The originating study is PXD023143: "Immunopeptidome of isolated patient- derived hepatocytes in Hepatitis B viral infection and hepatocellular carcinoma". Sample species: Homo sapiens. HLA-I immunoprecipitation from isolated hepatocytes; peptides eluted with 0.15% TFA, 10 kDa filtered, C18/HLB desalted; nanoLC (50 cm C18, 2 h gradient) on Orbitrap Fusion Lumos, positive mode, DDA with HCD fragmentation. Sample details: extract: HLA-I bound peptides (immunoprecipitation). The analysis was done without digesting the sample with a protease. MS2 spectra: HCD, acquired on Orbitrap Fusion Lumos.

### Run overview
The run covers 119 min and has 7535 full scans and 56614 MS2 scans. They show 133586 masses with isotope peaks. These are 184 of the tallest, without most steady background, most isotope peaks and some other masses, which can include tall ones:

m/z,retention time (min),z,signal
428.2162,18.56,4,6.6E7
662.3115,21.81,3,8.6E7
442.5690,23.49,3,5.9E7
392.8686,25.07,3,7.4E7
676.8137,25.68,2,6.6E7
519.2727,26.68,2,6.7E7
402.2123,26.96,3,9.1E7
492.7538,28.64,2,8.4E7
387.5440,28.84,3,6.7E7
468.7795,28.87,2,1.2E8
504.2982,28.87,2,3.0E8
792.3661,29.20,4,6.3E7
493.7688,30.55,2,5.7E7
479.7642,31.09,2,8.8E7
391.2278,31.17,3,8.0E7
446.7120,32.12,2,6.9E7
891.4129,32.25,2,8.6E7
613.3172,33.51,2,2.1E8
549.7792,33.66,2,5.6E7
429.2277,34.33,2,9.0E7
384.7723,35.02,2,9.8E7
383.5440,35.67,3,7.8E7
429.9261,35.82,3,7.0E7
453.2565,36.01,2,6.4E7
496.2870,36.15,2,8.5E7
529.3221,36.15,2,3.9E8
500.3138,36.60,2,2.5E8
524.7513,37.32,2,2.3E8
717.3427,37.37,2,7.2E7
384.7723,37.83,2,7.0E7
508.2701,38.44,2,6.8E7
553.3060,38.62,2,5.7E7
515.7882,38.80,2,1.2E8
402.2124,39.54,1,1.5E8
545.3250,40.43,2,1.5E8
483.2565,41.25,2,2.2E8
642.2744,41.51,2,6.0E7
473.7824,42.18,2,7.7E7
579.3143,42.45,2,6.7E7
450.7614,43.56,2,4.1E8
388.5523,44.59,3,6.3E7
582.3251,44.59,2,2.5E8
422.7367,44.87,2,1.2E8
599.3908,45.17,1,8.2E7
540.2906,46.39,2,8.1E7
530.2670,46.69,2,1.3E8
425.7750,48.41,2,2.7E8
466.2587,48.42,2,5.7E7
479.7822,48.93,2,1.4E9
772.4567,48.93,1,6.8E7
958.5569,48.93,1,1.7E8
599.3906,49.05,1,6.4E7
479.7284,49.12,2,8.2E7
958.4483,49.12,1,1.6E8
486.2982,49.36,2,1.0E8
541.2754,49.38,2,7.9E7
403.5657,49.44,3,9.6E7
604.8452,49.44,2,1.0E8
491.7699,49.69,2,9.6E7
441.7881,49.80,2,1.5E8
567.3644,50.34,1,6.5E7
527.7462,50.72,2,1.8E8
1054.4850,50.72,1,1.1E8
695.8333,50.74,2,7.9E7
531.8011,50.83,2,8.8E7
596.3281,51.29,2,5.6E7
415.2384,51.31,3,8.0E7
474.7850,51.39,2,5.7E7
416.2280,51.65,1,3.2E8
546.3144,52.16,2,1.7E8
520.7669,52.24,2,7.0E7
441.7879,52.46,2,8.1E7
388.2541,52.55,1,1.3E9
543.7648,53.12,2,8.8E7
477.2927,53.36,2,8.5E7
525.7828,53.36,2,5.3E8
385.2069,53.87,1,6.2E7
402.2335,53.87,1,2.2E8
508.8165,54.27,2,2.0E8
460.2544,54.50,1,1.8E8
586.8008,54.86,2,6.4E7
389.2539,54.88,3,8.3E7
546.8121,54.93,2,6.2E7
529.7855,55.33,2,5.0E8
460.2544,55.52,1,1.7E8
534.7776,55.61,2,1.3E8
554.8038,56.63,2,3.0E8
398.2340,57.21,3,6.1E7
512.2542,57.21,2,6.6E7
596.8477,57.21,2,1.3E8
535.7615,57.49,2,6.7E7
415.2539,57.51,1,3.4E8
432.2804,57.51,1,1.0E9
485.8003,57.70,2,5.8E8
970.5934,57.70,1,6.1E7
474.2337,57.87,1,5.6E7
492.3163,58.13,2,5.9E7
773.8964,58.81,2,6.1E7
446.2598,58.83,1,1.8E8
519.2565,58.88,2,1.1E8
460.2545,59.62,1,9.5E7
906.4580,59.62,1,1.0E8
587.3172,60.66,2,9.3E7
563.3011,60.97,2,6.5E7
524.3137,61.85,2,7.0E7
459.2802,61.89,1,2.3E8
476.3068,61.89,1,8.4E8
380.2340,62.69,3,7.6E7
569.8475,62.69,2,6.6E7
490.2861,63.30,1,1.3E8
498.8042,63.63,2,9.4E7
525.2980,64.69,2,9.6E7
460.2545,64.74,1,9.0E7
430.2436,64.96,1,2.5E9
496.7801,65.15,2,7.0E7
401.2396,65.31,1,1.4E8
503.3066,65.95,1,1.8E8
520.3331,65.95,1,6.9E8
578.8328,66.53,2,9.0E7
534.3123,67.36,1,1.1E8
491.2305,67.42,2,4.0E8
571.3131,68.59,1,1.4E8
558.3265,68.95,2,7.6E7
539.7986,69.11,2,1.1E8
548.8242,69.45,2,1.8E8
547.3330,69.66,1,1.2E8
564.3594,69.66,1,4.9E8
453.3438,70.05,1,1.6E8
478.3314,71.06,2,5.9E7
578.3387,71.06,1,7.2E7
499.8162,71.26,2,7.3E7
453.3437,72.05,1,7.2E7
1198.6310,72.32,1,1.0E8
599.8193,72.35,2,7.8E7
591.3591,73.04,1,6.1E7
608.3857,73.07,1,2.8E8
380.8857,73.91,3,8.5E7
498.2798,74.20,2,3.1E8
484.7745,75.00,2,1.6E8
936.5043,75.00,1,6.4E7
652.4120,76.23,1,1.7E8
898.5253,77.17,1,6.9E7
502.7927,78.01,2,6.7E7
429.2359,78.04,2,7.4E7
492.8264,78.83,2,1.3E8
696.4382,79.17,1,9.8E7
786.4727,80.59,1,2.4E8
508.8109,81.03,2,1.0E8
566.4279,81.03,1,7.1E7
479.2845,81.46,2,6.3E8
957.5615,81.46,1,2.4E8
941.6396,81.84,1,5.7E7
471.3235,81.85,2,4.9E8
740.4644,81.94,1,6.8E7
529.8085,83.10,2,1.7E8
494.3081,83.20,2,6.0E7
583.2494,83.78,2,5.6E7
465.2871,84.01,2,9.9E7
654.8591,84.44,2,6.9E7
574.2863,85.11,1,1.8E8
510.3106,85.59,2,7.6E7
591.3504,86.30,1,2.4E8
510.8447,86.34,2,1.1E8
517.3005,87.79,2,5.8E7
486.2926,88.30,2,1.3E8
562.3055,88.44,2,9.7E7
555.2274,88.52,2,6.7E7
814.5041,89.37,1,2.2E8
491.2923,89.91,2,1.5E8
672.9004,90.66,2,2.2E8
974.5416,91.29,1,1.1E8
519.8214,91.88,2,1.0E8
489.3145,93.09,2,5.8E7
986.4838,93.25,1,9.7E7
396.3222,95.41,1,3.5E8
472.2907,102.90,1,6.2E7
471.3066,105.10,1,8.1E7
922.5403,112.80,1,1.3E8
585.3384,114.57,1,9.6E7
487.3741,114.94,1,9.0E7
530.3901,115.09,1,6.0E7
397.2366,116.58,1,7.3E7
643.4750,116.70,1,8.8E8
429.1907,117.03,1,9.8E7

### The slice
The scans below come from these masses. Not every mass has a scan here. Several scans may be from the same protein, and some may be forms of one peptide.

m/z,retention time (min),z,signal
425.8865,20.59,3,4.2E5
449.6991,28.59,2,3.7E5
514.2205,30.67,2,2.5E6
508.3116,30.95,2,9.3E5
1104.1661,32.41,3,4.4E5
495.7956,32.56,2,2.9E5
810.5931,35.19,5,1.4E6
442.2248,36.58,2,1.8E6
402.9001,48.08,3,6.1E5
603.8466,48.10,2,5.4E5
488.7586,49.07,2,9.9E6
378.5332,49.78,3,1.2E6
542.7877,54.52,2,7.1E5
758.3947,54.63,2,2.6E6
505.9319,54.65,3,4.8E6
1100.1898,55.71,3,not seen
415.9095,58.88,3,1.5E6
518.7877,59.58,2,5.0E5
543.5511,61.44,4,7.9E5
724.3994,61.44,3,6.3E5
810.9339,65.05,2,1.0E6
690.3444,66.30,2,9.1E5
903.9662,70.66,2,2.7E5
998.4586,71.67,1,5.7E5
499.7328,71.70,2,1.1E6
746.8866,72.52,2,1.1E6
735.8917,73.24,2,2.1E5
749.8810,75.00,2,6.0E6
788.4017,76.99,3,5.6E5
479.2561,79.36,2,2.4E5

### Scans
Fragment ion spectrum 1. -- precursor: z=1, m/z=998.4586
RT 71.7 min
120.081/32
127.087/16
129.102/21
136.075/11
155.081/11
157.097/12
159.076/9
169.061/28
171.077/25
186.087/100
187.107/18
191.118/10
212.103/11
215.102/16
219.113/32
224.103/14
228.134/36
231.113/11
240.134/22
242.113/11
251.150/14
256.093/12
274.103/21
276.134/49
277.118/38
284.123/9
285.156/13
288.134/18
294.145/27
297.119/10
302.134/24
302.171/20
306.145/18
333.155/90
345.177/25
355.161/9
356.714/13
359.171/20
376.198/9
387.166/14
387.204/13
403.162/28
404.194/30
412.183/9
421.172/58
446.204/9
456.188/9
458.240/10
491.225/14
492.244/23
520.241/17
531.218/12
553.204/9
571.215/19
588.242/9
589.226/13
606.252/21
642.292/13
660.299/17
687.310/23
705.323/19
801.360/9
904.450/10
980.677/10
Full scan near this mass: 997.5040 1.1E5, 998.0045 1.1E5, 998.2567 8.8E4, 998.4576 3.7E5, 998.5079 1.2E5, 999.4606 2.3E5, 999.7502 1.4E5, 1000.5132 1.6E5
Peaks accounted for:
294.15 y2 +QF
186.09 b2 +GQ
333.16 b3 +F
404.19 b4 +A
491.23 b5 +S
606.25 b6 +D
705.32 b7 +V
276.13 y2-H2O
387.17 b4-NH3
588.24 b6-H2O
589.23 b6-NH3
687.31 b7-H2O
376.20 a4
256.09 ASD-H2O internal
274.10 ASD internal
284.12 SDV-H2O internal
288.13 FAS-H2O internal
302.13 SDV internal
306.15 FAS internal
421.17 FASD internal
120.08 F immonium
Ranking:
#1 GQFASDVQF, near certain
Source protein: Ras association domain-containing protein 7 (RASSF7, Q02833)

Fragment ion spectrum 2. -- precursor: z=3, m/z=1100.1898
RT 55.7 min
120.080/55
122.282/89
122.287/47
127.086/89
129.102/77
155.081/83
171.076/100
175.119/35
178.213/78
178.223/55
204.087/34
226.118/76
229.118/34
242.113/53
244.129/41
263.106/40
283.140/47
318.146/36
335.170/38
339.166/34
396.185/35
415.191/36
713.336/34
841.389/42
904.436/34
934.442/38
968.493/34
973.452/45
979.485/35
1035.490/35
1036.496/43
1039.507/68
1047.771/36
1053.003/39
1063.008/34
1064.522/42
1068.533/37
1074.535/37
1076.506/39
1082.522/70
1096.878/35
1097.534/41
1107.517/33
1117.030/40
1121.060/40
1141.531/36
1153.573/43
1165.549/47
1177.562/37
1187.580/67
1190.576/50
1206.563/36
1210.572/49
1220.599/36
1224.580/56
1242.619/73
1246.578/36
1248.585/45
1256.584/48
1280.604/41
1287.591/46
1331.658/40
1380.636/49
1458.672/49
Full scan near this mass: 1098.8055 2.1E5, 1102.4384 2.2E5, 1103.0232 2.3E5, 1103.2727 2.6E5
Peaks accounted for: none made
Ranking: none found

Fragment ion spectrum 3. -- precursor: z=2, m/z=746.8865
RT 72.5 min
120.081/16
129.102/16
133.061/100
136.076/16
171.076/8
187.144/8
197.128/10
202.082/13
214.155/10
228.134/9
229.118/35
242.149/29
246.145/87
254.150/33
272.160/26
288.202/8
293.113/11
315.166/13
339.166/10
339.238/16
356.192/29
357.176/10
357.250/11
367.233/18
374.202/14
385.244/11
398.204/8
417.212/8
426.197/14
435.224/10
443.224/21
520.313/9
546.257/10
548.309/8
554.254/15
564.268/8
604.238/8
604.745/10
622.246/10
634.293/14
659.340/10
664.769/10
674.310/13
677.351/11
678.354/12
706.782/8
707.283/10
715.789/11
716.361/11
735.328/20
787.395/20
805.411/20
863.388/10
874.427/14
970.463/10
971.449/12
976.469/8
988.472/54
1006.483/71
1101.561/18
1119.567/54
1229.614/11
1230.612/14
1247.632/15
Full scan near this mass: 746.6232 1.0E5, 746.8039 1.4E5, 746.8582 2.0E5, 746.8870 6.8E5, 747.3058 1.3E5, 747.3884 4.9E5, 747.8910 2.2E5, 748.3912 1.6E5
Peaks accounted for:
133.06 y1 +N
246.15 y2 +L
374.20 y3 +Q
272.16 b3 +IGT
385.24 b4 +I
548.31 b5 +Y
677.35 b6 +E
805.41 b8 +GA
1006.48 b10 +SN
1119.57 b11 +I
1247.63 b12 +Q
228.13 y2-H2O
229.12 y2-NH3
356.19 y3-H2O
357.18 y3-NH3
254.15 b3-H2O
367.23 b4-H2O
659.34 b6-H2O
716.36 b7-H2O
787.40 b8-H2O
874.43 b9-H2O
988.47 b10-H2O
1101.56 b11-H2O
1229.61 b12-H2O
357.25 a4
520.31 a5
202.08 SN internal
214.16 IQ-CO internal
242.15 IQ internal
293.11 YE internal
315.17 SNI internal
435.22 GTIY internal
443.22 SNIQ internal
136.08 Y immonium
1230.61 b12-H2O M+1
Ranking:
#1 IGTIYEGASNIQLN, near certain
Source protein: Short/branched chain specific acyl-CoA dehydrogenase, mitochondrial (ACADSB, P45954)

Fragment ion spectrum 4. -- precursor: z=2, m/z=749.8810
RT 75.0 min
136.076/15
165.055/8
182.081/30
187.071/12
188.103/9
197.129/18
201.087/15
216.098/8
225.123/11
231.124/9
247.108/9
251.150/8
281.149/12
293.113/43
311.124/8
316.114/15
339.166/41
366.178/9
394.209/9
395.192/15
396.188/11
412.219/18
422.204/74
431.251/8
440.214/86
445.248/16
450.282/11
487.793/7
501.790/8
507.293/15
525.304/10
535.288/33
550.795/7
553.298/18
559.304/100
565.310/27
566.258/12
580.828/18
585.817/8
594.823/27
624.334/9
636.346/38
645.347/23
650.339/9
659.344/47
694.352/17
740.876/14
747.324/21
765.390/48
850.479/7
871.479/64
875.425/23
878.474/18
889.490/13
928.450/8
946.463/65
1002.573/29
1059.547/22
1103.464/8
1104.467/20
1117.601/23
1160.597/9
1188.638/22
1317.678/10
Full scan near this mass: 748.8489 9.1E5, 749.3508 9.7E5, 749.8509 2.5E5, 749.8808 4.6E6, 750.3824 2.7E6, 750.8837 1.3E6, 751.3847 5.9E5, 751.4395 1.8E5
Peaks accounted for:
182.08 y1 +Y
311.12 y2 +E
747.32 y6
875.43 y7 +K
946.46 y8 +A
1059.55 y9 +I
1160.60 y10 +T
225.12 b2 +(-17.03)-QL
339.17 b3 +N
440.21 b4 +T
553.30 b5 +I
624.33 b6 +A
889.49 b8 +KH
445.25 b8^2
1002.57 b9 +I
501.79 b9^2
1117.60 b10 +D
559.30 b10^2
1188.64 b11 +A
594.82 b11^2
1317.68 b12 +E
659.34 b12^2
293.11 y2-H2O
928.45 y8-H2O
422.20 b4-H2O
535.29 b5-H2O
871.48 b8-H2O
550.80 b10-NH3^2
585.82 b11-H2O^2
650.34 b12-H2O^2
197.13 a2
412.22 a4
525.30 a5
740.88 prec-H2O^2
187.07 DA internal
188.10 NT-CO internal
201.09 AE internal
216.10 NT internal
251.15 HI internal
316.11 DAE internal
366.18 HID internal
450.28 IAKH internal
136.08 Y immonium
Ranking:
#1 (-17.03)-QLNTIAKHIDAEY, near certain
Source protein: Short/branched chain specific acyl-CoA dehydrogenase, mitochondrial (ACADSB, P45954)

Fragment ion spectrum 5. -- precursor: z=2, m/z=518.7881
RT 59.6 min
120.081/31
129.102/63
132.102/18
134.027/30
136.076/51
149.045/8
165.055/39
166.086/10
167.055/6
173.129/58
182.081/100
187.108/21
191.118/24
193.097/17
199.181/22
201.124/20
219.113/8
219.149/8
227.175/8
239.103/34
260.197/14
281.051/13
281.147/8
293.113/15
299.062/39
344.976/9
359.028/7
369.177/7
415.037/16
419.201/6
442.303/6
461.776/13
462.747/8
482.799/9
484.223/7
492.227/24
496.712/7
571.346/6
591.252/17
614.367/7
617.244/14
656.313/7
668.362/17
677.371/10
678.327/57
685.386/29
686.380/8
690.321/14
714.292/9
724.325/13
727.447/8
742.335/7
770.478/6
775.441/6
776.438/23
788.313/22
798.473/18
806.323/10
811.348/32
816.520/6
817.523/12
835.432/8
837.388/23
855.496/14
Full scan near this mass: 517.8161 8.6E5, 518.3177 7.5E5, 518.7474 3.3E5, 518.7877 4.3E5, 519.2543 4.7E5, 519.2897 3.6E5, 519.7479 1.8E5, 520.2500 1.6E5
Peaks accounted for:
182.08 y1 +Y
239.10 y2 +G
442.30 b4
571.35 b5 +E
685.39 b6 +N
798.47 b7 +I
855.50 b8 +G
668.36 b6-NH3
770.48 a7
136.08 Y immonium
Ranking:
#1 KLTVENIGY, near certain
Source protein: SURP and G-patch domain-containing protein 1 (SUGP1, Q8IWZ8)

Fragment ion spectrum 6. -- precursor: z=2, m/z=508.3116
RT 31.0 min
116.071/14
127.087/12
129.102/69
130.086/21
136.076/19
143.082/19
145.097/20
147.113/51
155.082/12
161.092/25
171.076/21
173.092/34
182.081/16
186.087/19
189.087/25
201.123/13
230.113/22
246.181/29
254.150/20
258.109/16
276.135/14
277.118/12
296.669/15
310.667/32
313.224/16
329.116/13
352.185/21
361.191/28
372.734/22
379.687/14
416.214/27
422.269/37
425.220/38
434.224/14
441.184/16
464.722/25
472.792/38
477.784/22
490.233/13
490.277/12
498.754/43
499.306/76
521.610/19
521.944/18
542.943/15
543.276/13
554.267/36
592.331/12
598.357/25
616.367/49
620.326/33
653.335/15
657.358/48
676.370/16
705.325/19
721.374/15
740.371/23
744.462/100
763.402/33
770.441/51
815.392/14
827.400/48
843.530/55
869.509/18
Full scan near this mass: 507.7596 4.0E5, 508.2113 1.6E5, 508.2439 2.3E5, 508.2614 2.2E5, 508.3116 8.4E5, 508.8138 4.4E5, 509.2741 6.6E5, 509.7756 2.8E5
Peaks accounted for:
147.11 y1 +K
246.18 y2 +V
616.37 y5 +EQI
744.46 y6 +K
372.73 y6^2
843.53 y7 +V
422.27 y7^2
472.79 y8^2 +T
173.09 b2 +AT
657.36 b6
770.44 b7 +I
869.51 b8 +V
129.10 y1-H2O
130.09 y1-NH3
598.36 y5-H2O
155.08 b2-H2O
254.15 b3-H2O
145.10 a2
499.31 prec-H2O^2
201.12 TV internal
230.11 EQ-CO internal
258.11 EQ internal
Ranking:
#1 ATVKEQIVK, near certain
Source protein: Conserved oligomeric Golgi complex subunit 6 (COG6, Q9Y2V7)

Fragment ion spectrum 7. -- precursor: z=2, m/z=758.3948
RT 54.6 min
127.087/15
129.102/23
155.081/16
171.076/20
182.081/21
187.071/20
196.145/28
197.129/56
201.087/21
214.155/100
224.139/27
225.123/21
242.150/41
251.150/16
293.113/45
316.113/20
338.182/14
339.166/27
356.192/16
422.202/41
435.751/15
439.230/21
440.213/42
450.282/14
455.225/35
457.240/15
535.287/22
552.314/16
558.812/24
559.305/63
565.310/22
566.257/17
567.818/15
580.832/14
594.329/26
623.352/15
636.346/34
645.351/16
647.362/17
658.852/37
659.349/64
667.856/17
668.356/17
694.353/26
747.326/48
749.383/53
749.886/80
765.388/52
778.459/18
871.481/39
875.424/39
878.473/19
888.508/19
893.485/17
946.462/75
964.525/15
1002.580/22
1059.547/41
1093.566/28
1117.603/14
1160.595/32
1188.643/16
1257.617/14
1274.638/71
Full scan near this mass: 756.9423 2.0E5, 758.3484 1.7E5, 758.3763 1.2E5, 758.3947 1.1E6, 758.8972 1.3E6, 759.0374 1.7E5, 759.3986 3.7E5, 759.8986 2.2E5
Relative to scan 4, this peptide measures about 17.03 Da heavier. Shared peaks include that scan's y1, y6, y7, y8, y9 and y10. Shifted by that mass, divided by the ion's charge: that scan's b2 to 242.15, b3 to 356.19, b4 to 457.24, b10^2 to 567.82, b12^2 to 667.86.
Peaks accounted for:
182.08 y1 +Y
747.33 y6
875.42 y7 +K
946.46 y8 +A
1059.55 y9 +I
1160.60 y10 +T
1274.64 y11 +N
242.15 b2 +QL
356.19 b3 +N
457.24 b4 +T
567.82 b10^2
667.86 b12^2 +AE
293.11 y2-H2O
1257.62 y11-NH3
224.14 b2-H2O
225.12 b2-NH3
338.18 b3-H2O
339.17 b3-NH3
439.23 b4-H2O
440.21 b4-NH3
552.31 b5-H2O
623.35 b6-H2O
888.51 b8-H2O
1002.58 b9-NH3
1117.60 b10-NH3
558.81 b10-H2O^2
559.31 b10-NH3^2
1188.64 b11-NH3
594.33 b11-H2O^2
658.85 b12-H2O^2
659.35 b12-NH3^2
214.16 a2
749.38 prec-H2O^2
749.89 prec-NH3^2
187.07 DA internal
201.09 AE internal
251.15 HI internal
316.11 DAE internal
450.28 IAKH internal
668.36 b12^2 M+1
Ranking:
#1 QLNTIAKHIDAEY, near certain
Source protein: Short/branched chain specific acyl-CoA dehydrogenase, mitochondrial (ACADSB, P45954)

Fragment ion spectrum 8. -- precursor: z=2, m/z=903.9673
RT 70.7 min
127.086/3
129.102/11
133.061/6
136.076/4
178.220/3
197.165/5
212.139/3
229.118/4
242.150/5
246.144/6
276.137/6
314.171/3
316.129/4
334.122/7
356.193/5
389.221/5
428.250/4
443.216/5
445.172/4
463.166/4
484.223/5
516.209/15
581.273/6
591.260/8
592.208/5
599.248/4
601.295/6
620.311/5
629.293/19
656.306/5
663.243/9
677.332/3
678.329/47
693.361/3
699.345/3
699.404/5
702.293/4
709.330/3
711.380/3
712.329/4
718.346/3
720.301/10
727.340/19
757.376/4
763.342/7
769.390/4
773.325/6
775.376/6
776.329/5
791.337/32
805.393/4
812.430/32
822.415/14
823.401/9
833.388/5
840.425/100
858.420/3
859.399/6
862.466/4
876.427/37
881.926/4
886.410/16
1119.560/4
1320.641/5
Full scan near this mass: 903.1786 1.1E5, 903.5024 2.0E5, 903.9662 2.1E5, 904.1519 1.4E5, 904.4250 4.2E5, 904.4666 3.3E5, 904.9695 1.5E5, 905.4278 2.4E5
Relative to scan 3, the neutral mass is about 314.16 Da heavier. Shared peaks include scan 3's y1 and y2. Shifted by that mass: scan 3's b4 to 699.40 (b7 here), b5 to 862.47 (b8 here), b8 to 1119.56 (b11 here), b10 to 1320.64 (b13 here).
Peaks accounted for:
133.06 y1 +N
246.14 y2 +L
428.25 b4
699.40 b7 +GTI
862.47 b8 +Y
1119.56 b11 +EGA
1320.64 b13 +SN
229.12 y2-NH3
356.19 y3-H2O
136.08 Y immonium
Ranking:
#1 DAKIGTIYEGASNIQLN, very likely
Source protein: Short/branched chain specific acyl-CoA dehydrogenase, mitochondrial (ACADSB, P45954)

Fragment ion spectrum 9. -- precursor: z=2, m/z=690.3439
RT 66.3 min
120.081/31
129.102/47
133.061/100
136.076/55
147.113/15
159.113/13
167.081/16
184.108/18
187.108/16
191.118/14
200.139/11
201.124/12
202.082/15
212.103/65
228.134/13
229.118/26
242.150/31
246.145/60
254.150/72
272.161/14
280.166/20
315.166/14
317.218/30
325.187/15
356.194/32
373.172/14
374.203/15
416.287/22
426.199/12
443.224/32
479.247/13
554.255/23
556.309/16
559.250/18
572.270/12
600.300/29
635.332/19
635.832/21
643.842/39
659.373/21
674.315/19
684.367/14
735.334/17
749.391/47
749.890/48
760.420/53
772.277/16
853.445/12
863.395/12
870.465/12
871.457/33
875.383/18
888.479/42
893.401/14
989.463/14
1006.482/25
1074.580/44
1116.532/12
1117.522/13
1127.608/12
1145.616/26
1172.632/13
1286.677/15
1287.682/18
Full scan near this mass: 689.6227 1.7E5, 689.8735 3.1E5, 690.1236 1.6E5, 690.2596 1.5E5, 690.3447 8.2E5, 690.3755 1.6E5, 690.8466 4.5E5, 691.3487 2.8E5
Relative to scan 3, this peptide measures about 113.09 Da lighter. Shared peaks include that scan's y1, y2 and y3. Shifted by that mass: scan 3's b4 to 272.16 (b3 here), b10 to 893.40 (b9 here), b11 to 1006.48 (b10 here).
Peaks accounted for:
133.06 y1 +N
246.15 y2 +L
374.20 y3 +Q
272.16 b3 +GTI
893.40 b9
1006.48 b10 +I
228.13 y2-H2O
229.12 y2-NH3
356.19 y3-H2O
254.15 b3-H2O
674.32 b7-H2O
875.38 b9-H2O
989.46 b10-NH3
1116.53 b11-H2O
1117.52 b11-NH3
315.17 SNI internal
443.22 SNIQ internal
136.08 Y immonium
Ranking:
#1 GTIYEGASNIQLN, very likely
Source protein: Short/branched chain specific acyl-CoA dehydrogenase, mitochondrial (ACADSB, P45954)

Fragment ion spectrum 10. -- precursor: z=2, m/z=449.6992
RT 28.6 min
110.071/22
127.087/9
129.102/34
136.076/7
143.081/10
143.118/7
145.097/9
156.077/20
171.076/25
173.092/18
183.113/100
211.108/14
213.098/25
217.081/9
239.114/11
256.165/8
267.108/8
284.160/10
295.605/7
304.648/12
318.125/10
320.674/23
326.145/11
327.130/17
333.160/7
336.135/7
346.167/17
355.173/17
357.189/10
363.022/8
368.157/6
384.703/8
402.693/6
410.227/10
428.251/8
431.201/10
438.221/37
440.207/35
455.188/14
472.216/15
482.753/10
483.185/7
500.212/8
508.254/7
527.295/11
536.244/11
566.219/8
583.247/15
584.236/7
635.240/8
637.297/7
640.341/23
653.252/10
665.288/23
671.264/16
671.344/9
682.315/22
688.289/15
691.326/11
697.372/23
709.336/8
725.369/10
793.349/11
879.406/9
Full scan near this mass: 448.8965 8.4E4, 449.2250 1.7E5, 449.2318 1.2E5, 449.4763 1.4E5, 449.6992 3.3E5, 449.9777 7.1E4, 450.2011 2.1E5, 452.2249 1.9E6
Peaks accounted for:
500.21 y4
688.29 y6 +ST
211.11 b2 +(-17.03)-QV
536.24 b5 +STH
665.29 b6 +E
793.35 b7 +Q
217.08 y2-NH3
483.19 y4-NH3
583.25 y5-H2O
584.24 y5-NH3
671.26 y6-NH3
336.14 y6-NH3^2
183.11 a2
508.25 a5
637.30 a6
326.15 STH internal
368.16 THE internal
455.19 STHE internal
110.07 H immonium
Ranking:
#1 (-17.03)-QVSTHEQS, very likely
Source protein: Filaggrin (FLG, P20930), a common contaminant

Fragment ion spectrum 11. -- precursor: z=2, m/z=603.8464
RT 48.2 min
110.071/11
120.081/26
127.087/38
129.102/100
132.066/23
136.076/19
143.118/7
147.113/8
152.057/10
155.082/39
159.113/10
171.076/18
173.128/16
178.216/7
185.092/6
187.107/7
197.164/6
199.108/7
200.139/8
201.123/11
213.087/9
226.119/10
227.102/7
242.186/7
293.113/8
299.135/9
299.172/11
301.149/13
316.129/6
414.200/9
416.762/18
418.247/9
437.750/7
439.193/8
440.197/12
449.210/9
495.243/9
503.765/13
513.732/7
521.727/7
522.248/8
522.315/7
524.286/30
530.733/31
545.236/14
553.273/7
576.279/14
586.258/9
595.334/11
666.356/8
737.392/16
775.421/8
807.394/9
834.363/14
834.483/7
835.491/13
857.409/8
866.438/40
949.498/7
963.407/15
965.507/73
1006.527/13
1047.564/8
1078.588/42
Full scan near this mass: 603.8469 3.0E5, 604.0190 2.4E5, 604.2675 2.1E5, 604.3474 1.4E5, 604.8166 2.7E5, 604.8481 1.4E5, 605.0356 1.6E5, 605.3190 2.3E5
Peaks accounted for:
553.27 y4
666.36 y5 +I
737.39 y6 +A
866.44 y7 +E
965.51 y8 +V
1078.59 y9 +L
242.19 b2 +KL
595.33 prec-NH3^2
136.08 Y immonium
Ranking:
#1 KLVEAIRTNY, near certain
Source protein: Large ribosomal subunit protein eL8 (RPL7A, P62424)

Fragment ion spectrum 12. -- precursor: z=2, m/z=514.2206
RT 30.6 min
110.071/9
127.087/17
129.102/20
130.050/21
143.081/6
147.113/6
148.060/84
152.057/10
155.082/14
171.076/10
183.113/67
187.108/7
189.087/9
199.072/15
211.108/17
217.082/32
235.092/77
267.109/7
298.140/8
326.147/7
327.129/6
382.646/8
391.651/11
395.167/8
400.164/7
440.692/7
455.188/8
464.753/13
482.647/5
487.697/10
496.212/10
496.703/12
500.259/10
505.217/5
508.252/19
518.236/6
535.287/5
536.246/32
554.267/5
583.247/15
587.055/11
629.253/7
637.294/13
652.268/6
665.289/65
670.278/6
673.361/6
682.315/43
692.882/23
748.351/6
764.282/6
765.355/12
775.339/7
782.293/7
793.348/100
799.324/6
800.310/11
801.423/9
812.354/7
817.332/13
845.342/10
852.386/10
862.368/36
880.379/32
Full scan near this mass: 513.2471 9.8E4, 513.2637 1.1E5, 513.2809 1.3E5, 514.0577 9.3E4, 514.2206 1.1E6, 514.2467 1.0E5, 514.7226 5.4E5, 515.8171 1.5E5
Compared with scan 10, this peptide measures about 129.04 Da heavier. The peaks in common include that scan's b2, b5, b6 and b7. Shifted by that mass: that scan's y4 to 629.25 (y5 here), y6 to 817.33 (y7 here).
Peaks accounted for:
148.06 y1 +E
235.09 y2 +S
629.25 y5 +HEQ
817.33 y7 +ST
211.11 b2 +(-17.03)-QV
298.14 b3 +S
536.25 b5 +TH
665.29 b6 +E
793.35 b7 +Q
880.38 b8 +S
440.69 b8^2
130.05 y1-H2O
217.08 y2-H2O
799.32 y7-H2O
800.31 y7-NH3
400.16 y7-H2O^2
518.24 b5-H2O
775.34 b7-H2O
862.37 b8-H2O
183.11 a2
508.25 a5
637.29 a6
765.36 a7
852.39 a8
505.22 prec-H2O^2
171.08 ST-H2O internal
187.11 VS internal
189.09 ST internal
267.11 HE internal
326.15 STH internal
395.17 HEQ internal
455.19 STHE internal
496.21 THEQ internal
110.07 H immonium
Ranking:
#1 (-17.03)-QVSTHEQSE, near certain
Source protein: Filaggrin (FLG, P20930), a common contaminant

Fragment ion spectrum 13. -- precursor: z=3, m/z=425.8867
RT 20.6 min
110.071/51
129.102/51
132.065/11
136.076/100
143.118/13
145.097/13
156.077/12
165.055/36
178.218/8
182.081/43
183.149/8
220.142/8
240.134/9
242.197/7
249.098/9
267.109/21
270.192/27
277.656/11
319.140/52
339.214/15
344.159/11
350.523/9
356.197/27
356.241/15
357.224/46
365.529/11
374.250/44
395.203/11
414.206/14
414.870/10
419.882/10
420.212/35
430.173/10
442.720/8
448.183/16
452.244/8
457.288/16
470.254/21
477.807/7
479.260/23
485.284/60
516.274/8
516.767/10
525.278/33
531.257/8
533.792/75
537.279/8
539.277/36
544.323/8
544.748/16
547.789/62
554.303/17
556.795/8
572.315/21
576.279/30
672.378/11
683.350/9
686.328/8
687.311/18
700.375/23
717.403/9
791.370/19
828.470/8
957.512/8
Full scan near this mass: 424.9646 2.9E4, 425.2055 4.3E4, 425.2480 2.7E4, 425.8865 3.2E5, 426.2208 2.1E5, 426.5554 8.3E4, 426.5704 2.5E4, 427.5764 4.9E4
Peaks accounted for:
182.08 y1 +Y
319.14 y2 +H
448.18 y3 +E
576.28 y4 +K
791.37 y6 +SQ
270.19 b2 +RI
357.22 b3 +S
485.28 b4 +Q
572.32 b5 +S
700.38 b6 +Q
828.47 b7 +K
957.51 b8 +E
479.26 b8^2
547.79 b9^2 +H
430.17 y3-H2O
686.33 y5-H2O
687.31 y5-NH3
344.16 y5-NH3^2
339.21 b3-H2O
554.30 b5-H2O
277.66 b5-H2O^2
683.35 b6-NH3
470.25 b8-H2O^2
539.28 b9-NH3^2
242.20 a2
457.29 a4
544.32 a5
672.38 a6
419.88 prec-H2O^3
420.21 prec-NH3^3
249.10 EH-H2O internal
267.11 EH internal
395.20 KEH internal
110.07 H immonium
136.08 Y immonium
Ranking:
#1 RISQSQKEHY, near certain
Source protein: Nucleolar transcription factor 1 (UBTF, P17480)

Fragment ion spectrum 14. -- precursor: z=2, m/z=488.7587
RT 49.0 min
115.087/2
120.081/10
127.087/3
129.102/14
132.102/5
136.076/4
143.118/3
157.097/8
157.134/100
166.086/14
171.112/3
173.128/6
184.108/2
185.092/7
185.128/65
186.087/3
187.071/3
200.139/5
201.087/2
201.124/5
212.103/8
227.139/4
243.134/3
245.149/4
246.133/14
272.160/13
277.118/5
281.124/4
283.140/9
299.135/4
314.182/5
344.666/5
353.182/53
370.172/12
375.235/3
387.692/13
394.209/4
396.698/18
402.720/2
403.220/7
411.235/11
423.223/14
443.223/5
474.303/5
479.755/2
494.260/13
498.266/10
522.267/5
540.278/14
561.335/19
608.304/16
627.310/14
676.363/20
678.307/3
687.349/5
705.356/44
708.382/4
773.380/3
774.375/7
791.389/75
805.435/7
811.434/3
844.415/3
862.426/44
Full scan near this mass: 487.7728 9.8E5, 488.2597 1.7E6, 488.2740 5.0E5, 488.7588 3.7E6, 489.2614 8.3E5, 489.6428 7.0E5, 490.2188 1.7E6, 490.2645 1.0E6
Peaks accounted for:
166.09 y1 +F
423.22 y3 +KE
494.26 y4 +A
608.30 y5 +N
705.36 y6 +P
353.18 y6^2
396.70 y7^2 +S
185.13 b2 +AL
272.16 b3 +S
811.43 b8
277.12 y2-H2O
687.35 y6-H2O
344.67 y6-NH3^2
774.38 y7-H2O
387.69 y7-H2O^2
157.13 a2
479.76 prec-H2O^2
157.10 SP-CO internal
173.13 LS-CO internal
184.11 PN-CO internal
185.09 SP internal
186.09 NA internal
200.14 AK internal
201.12 LS internal
212.10 PN internal
281.12 SPN-H2O internal
283.14 PNA internal
299.14 SPN internal
314.18 NAK internal
370.17 SPNA internal
411.24 PNAK internal
443.22 NAKE internal
540.28 PNAKE internal
120.08 F immonium
Ranking:
#1 ALSPNAKEF, near certain
Source protein: Protein Tob1 (TOB1, P50616)
Probable co-eluting peptide: LADDSVRSL (2+, m/z 488.26): y1 132.10, y3 375.24, y4 474.30, y5 561.34, y6 676.36, y7 791.39, b8 844.42, y8 862.43

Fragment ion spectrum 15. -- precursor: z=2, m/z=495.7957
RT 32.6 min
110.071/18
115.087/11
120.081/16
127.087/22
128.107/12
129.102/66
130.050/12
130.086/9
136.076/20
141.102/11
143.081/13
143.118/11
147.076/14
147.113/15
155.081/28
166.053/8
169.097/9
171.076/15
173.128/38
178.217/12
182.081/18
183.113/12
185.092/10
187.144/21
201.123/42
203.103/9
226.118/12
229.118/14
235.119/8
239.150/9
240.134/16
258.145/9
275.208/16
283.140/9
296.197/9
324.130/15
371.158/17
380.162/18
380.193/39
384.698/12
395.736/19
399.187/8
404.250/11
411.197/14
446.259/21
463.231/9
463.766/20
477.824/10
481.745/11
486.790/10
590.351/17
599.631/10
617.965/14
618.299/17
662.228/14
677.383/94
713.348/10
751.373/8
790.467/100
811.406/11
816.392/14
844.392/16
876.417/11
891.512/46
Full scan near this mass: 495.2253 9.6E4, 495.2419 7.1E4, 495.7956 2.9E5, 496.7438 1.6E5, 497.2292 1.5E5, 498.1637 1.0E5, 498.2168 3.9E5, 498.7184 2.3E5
Peaks accounted for:
147.11 y1 +K
275.21 y2 +K
404.25 y3 +E
590.35 y5 +SV
677.38 y6 +S
790.47 y7 +I
395.74 y7^2
891.51 y8 +T
446.26 y8^2
201.12 b2 +VT
129.10 y1-H2O
130.09 y1-NH3
183.11 b2-H2O
296.20 b3-H2O
173.13 a2
486.79 prec-H2O^2
Ranking:
#1 VTISSVEKK, near certain
Source protein: Pyrroline-5-carboxylate reductase 2 (PYCR2, Q96C36)

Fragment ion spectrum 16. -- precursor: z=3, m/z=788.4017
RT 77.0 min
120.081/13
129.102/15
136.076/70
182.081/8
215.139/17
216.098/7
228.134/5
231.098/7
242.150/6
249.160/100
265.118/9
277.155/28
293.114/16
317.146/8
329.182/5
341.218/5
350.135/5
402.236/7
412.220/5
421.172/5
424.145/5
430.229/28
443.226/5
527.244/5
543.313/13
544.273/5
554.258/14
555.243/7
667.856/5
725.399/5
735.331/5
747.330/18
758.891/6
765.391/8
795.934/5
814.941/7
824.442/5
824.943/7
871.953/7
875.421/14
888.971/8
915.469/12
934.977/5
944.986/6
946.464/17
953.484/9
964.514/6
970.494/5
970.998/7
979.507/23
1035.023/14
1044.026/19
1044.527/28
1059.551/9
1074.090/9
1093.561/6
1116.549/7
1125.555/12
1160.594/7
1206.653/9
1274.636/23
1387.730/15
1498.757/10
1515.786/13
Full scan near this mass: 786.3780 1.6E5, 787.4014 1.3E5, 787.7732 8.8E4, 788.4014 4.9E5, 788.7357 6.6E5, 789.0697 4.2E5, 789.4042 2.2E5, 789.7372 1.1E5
Against scan 7, the neutral mass is about 847.41 Da heavier. Shared peaks include scan 7's y1, y6, y7, y8, y9, y10 and y11.
Peaks accounted for:
182.08 y1 +Y
747.33 y6
875.42 y7 +K
946.46 y8 +A
1059.55 y9 +I
1160.59 y10 +T
1274.64 y11 +N
1387.73 y12 +L
1515.79 y13 +Q
814.94 y14^2 +I
871.95 y15^2 +N
915.47 y16^2 +S
979.51 y18^2 +GA
1044.03 y19^2 +E
1125.56 y20^2 +Y
277.16 b2 +IY
735.33 b7
293.11 y2-H2O
1498.76 y13-NH3
970.49 y18-H2O^2
971.00 y18-NH3^2
1035.02 y19-H2O^2
1116.55 y20-H2O^2
249.16 a2
215.14 TI internal
216.10 NT internal
228.13 NI internal
242.15 IQ internal
329.18 LNT internal
350.14 YEG internal
421.17 YEGA internal
443.23 SNIQ internal
136.08 Y immonium
1044.53 y19^2 M+1
Ranking:
#1 IYEGASNIQLNTIAKHIDAEY, near certain
Source protein: Short/branched chain specific acyl-CoA dehydrogenase, mitochondrial (ACADSB, P45954)

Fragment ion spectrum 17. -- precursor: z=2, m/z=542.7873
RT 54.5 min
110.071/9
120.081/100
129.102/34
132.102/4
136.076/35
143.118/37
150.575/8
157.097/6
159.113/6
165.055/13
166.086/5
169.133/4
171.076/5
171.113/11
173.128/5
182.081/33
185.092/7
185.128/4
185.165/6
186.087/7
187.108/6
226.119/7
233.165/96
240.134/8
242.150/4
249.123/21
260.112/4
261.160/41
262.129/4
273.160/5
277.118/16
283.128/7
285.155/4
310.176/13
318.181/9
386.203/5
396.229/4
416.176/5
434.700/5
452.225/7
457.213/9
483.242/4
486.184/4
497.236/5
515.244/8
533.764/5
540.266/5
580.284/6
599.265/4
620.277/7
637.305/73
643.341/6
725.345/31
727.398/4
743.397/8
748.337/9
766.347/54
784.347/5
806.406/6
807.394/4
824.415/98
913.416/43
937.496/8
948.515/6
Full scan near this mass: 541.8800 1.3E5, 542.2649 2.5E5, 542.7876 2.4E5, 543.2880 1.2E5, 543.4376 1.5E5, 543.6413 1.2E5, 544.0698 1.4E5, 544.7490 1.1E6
Peaks accounted for:
182.08 y1 +Y
310.18 y2 +K
540.27 y4 +TE
725.35 y6 +GQ
824.42 y7 +V
937.50 y8 +I
261.16 b2 +FI
806.41 y7-H2O
807.39 y7-NH3
233.17 a2
129.10 VG-CO internal
157.10 VG internal
186.09 GQ internal
285.16 VGQ internal
386.20 VGQT internal
416.18 GQTE internal
120.08 F immonium
136.08 Y immonium
Ranking:
#1 FIVGQTEKY, near certain
Source protein: Helicase SRCAP (SRCAP, Q6ZRS2)

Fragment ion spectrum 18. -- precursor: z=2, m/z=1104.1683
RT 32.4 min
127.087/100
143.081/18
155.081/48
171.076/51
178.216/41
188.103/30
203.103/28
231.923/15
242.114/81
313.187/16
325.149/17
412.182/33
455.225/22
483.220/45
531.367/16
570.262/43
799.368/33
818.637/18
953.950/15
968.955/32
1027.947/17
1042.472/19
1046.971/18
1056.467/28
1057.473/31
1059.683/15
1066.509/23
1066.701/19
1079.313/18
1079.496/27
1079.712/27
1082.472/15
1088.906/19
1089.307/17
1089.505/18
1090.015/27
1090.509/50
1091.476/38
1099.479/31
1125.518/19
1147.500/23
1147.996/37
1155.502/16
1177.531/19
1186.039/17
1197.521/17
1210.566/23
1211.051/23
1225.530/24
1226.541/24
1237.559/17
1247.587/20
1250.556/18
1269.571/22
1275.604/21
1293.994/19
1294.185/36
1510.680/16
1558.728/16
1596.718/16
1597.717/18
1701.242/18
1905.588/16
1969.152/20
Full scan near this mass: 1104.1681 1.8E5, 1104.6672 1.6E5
Peaks accounted for: none made
Ranking: unknown

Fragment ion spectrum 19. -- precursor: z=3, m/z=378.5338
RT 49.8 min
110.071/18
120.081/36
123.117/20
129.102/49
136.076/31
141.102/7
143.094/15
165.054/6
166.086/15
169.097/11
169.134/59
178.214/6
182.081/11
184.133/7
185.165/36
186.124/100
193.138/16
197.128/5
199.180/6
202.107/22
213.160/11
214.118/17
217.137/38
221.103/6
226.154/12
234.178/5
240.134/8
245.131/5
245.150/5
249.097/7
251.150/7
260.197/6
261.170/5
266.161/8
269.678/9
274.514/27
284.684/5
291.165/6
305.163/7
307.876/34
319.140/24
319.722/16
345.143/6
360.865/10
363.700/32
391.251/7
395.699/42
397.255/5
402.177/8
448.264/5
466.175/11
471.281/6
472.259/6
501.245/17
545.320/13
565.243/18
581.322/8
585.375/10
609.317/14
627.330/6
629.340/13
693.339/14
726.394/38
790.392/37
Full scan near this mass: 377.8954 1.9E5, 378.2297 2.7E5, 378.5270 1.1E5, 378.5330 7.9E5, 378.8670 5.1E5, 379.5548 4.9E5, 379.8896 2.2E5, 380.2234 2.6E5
Peaks accounted for:
182.08 y1 +Y
319.14 y2 +H
466.18 y3 +M(+15.99)
565.24 y4 +V
693.34 y5 +K
790.39 y6 +P
395.70 y6^2
213.16 b2 +VL
402.18 y3-CH4SO
501.25 y4-CH4SO
629.34 y5-CH4SO
726.39 y6-CH4SO
363.70 y6-CH4SO^2
185.17 a2
472.26 PKVM(+15.99) internal
609.32 PKVM(+15.99)H internal
110.07 H immonium
136.08 Y immonium
Ranking:
#1 VLMPKVM(+15.99)HY, near certain
Source protein: Scavenger receptor class B member 1 (SCARB1, Q8WTV0)

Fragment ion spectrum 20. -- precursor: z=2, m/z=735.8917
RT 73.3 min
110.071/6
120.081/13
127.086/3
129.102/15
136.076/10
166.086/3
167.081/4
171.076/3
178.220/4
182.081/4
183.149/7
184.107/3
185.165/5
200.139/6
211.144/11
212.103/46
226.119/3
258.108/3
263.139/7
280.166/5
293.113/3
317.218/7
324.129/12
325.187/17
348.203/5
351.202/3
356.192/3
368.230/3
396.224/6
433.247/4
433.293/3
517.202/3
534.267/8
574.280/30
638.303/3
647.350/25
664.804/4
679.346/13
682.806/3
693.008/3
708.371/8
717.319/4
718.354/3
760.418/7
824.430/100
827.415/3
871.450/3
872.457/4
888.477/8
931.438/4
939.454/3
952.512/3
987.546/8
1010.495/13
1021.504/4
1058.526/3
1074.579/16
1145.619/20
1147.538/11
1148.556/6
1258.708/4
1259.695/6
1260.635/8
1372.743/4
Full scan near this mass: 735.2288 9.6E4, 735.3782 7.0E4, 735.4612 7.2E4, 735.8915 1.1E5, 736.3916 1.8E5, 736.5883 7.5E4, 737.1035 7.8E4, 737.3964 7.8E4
Peaks accounted for:
182.08 y1 +Y
824.43 y6
939.45 y7 +D
1010.50 y8 +A
574.28 y9^2 +H
1260.64 y10 +I
679.35 y11^2 +P
211.14 b2 +IP
647.35 b6
293.11 y2-H2O
183.15 a2
324.13 HAD internal
348.20 PIH internal
534.27 PIHAD internal
110.07 H immonium
120.08 F immonium
136.08 Y immonium
Ranking:
#1 IPIHADPRLFEY, near certain
Source protein: DNA-directed RNA polymerases I and III subunit RPAC1 (POLR1C, O15160)

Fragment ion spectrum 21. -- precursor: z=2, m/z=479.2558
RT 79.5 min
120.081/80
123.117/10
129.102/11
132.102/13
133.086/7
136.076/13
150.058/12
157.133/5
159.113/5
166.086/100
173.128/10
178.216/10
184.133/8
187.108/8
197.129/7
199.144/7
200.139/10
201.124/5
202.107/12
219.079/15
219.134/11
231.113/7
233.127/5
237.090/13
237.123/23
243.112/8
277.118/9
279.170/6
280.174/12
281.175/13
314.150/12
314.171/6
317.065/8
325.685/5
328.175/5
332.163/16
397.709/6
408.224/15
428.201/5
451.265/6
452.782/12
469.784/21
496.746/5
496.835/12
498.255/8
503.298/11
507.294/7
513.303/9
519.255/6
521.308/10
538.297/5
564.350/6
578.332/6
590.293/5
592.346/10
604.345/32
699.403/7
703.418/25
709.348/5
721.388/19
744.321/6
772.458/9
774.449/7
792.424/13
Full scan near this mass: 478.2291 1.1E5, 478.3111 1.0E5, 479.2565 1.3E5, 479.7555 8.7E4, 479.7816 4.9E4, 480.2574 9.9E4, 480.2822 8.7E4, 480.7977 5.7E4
Peaks accounted for:
166.09 y1 +F
237.12 y2 +A
408.22 b4
521.31 b5 +L
592.35 b6 +A
721.39 b7 +E
792.42 b8 +A
503.30 b5-H2O
564.35 a6
314.17 LAE internal
120.08 F immonium
Ranking:
#1 (-17.03)-QPAKLAEAF, near certain
Source protein: Protein NDRG1 (NDRG1, Q92597)

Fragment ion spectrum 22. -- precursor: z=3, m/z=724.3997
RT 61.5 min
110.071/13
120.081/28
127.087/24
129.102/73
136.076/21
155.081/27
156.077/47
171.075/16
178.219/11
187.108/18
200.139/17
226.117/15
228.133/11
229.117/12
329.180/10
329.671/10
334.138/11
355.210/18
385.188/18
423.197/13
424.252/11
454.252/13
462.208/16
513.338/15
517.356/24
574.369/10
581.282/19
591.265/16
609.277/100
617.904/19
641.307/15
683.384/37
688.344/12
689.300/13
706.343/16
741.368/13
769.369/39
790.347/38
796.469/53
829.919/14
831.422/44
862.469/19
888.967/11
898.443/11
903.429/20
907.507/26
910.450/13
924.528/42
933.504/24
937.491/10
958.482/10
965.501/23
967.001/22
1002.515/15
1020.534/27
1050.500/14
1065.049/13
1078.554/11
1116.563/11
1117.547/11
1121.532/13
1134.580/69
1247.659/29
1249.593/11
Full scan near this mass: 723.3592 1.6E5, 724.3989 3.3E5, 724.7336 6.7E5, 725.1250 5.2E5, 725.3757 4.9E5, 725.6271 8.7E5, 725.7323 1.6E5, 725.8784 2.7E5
Peaks accounted for:
156.08 y1 +H
355.21 y3 +AK
683.38 y6 +NTI
796.47 y7 +L
924.53 y8 +Q
829.92 y15^2
965.50 y18^2 +GTI
513.34 b5
862.47 b8 +YEG
933.50 b9 +A
1020.53 b10 +S
1134.58 b11 +N
1247.66 b12 +I
907.51 y8-NH3
454.25 y8-NH3^2
1002.52 b10-H2O
1116.56 b11-H2O
1117.55 b11-NH3
329.18 LNT internal
110.07 H immonium
136.08 Y immonium
Ranking:
#1 KIGTIYEGASNIQLNTIAKH, near certain
Source protein: Short/branched chain specific acyl-CoA dehydrogenase, mitochondrial (ACADSB, P45954)

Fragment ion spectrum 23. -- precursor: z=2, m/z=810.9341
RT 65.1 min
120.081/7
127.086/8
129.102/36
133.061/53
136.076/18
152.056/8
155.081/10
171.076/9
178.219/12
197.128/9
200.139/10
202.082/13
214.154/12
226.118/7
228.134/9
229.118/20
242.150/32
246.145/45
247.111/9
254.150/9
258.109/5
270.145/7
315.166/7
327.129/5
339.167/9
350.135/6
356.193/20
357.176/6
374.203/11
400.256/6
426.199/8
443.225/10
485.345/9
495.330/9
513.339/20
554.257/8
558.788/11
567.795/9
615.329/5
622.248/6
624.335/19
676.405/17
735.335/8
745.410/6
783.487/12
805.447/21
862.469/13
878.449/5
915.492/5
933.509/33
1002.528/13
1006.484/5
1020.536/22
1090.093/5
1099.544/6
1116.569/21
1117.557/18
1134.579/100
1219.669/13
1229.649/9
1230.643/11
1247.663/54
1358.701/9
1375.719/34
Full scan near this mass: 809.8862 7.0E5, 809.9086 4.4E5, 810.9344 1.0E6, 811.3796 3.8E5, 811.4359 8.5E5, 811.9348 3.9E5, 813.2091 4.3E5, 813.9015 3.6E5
Relative to scan 3, the neutral mass is about 128.10 Da heavier. The peaks in common include scan 3's y1, y2 and y3. Shifted by that mass: that scan's b3 to 400.26 (b4 here), b4 to 513.34 (b5 here), b5 to 676.41 (b6 here), b6 to 805.45 (b7 here), b8 to 933.51 (b9 here).
Peaks accounted for:
133.06 y1 +N
246.15 y2 +L
374.20 y3 +Q
400.26 b4
513.34 b5 +I
676.41 b6 +Y
805.45 b7 +E
862.47 b8 +G
933.51 b9 +A
1020.54 b10 +S
1134.58 b11 +N
567.80 b11^2
1247.66 b12 +I
624.34 b12^2
1375.72 b13 +Q
228.13 y2-H2O
229.12 y2-NH3
356.19 y3-H2O
357.18 y3-NH3
495.33 b5-H2O
915.49 b9-H2O
1002.53 b10-H2O
1116.57 b11-H2O
1117.56 b11-NH3
558.79 b11-H2O^2
1229.65 b12-H2O
1230.64 b12-NH3
615.33 b12-H2O^2
1358.70 b13-NH3
485.35 a5
1219.67 a12
202.08 SN internal
214.15 IQ-CO internal
242.15 IQ internal
258.11 EGA internal
315.17 SNI internal
350.14 YEG internal
443.23 SNIQ internal
136.08 Y immonium
Ranking:
#1 KIGTIYEGASNIQLN, near certain
Source protein: Short/branched chain specific acyl-CoA dehydrogenase, mitochondrial (ACADSB, P45954)

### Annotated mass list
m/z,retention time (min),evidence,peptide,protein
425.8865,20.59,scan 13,RISQSQKEHY,UBTF
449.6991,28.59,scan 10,(-17.03)-QVSTHEQS,"FLG, a contaminant"
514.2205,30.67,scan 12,(-17.03)-QVSTHEQSE,"FLG, a contaminant"
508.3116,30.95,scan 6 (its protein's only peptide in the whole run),ATVKEQIVK,COG6 (rests on one peptide)
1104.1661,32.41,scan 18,unassigned,-
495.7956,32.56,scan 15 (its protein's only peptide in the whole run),VTISSVEKK,PYCR2 (rests on one peptide)
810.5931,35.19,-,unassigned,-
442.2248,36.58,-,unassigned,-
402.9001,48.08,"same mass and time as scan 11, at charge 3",KLVEAIRTNY,RPL7A
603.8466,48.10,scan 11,KLVEAIRTNY,RPL7A
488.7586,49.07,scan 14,ALSPNAKEF,TOB1
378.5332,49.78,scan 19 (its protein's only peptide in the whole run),VLMPKVM(+15.99)HY,SCARB1 (rests on one peptide)
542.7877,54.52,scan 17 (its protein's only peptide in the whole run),FIVGQTEKY,SRCAP (rests on one peptide)
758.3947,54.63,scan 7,QLNTIAKHIDAEY,ACADSB
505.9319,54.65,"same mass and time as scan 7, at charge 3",QLNTIAKHIDAEY,ACADSB
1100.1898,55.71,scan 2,unassigned,-
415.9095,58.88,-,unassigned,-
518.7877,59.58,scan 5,KLTVENIGY,SUGP1
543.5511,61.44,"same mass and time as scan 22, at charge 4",KIGTIYEGASNIQLNTIAKH,ACADSB
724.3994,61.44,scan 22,KIGTIYEGASNIQLNTIAKH,ACADSB
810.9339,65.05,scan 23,KIGTIYEGASNIQLN,ACADSB
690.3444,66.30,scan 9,GTIYEGASNIQLN,ACADSB
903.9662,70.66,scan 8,DAKIGTIYEGASNIQLN,ACADSB
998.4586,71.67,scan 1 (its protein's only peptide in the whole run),GQFASDVQF,RASSF7 (rests on one peptide)
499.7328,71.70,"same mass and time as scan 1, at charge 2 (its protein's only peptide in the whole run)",GQFASDVQF,RASSF7 (rests on one peptide)
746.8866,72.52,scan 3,IGTIYEGASNIQLN,ACADSB
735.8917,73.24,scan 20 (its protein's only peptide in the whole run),IPIHADPRLFEY,POLR1C (rests on one peptide)
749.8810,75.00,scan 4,(-17.03)-QLNTIAKHIDAEY,ACADSB
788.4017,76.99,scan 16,IYEGASNIQLNTIAKHIDAEY,ACADSB
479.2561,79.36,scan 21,(-17.03)-QPAKLAEAF,NDRG1

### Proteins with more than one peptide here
- Scans 3, 4, 7, 8, 9, 16, 22 and 23: 7 peptides of Short/branched chain specific acyl-CoA dehydrogenase, mitochondrial (ACADSB, P45954). These scans cover residues 406-432 of its 432 residues.
- Scans 10 and 12: 2 peptides of Filaggrin (FLG, P20930), a common contaminant. These scans cover residues 1120-1128 of its 4061 residues.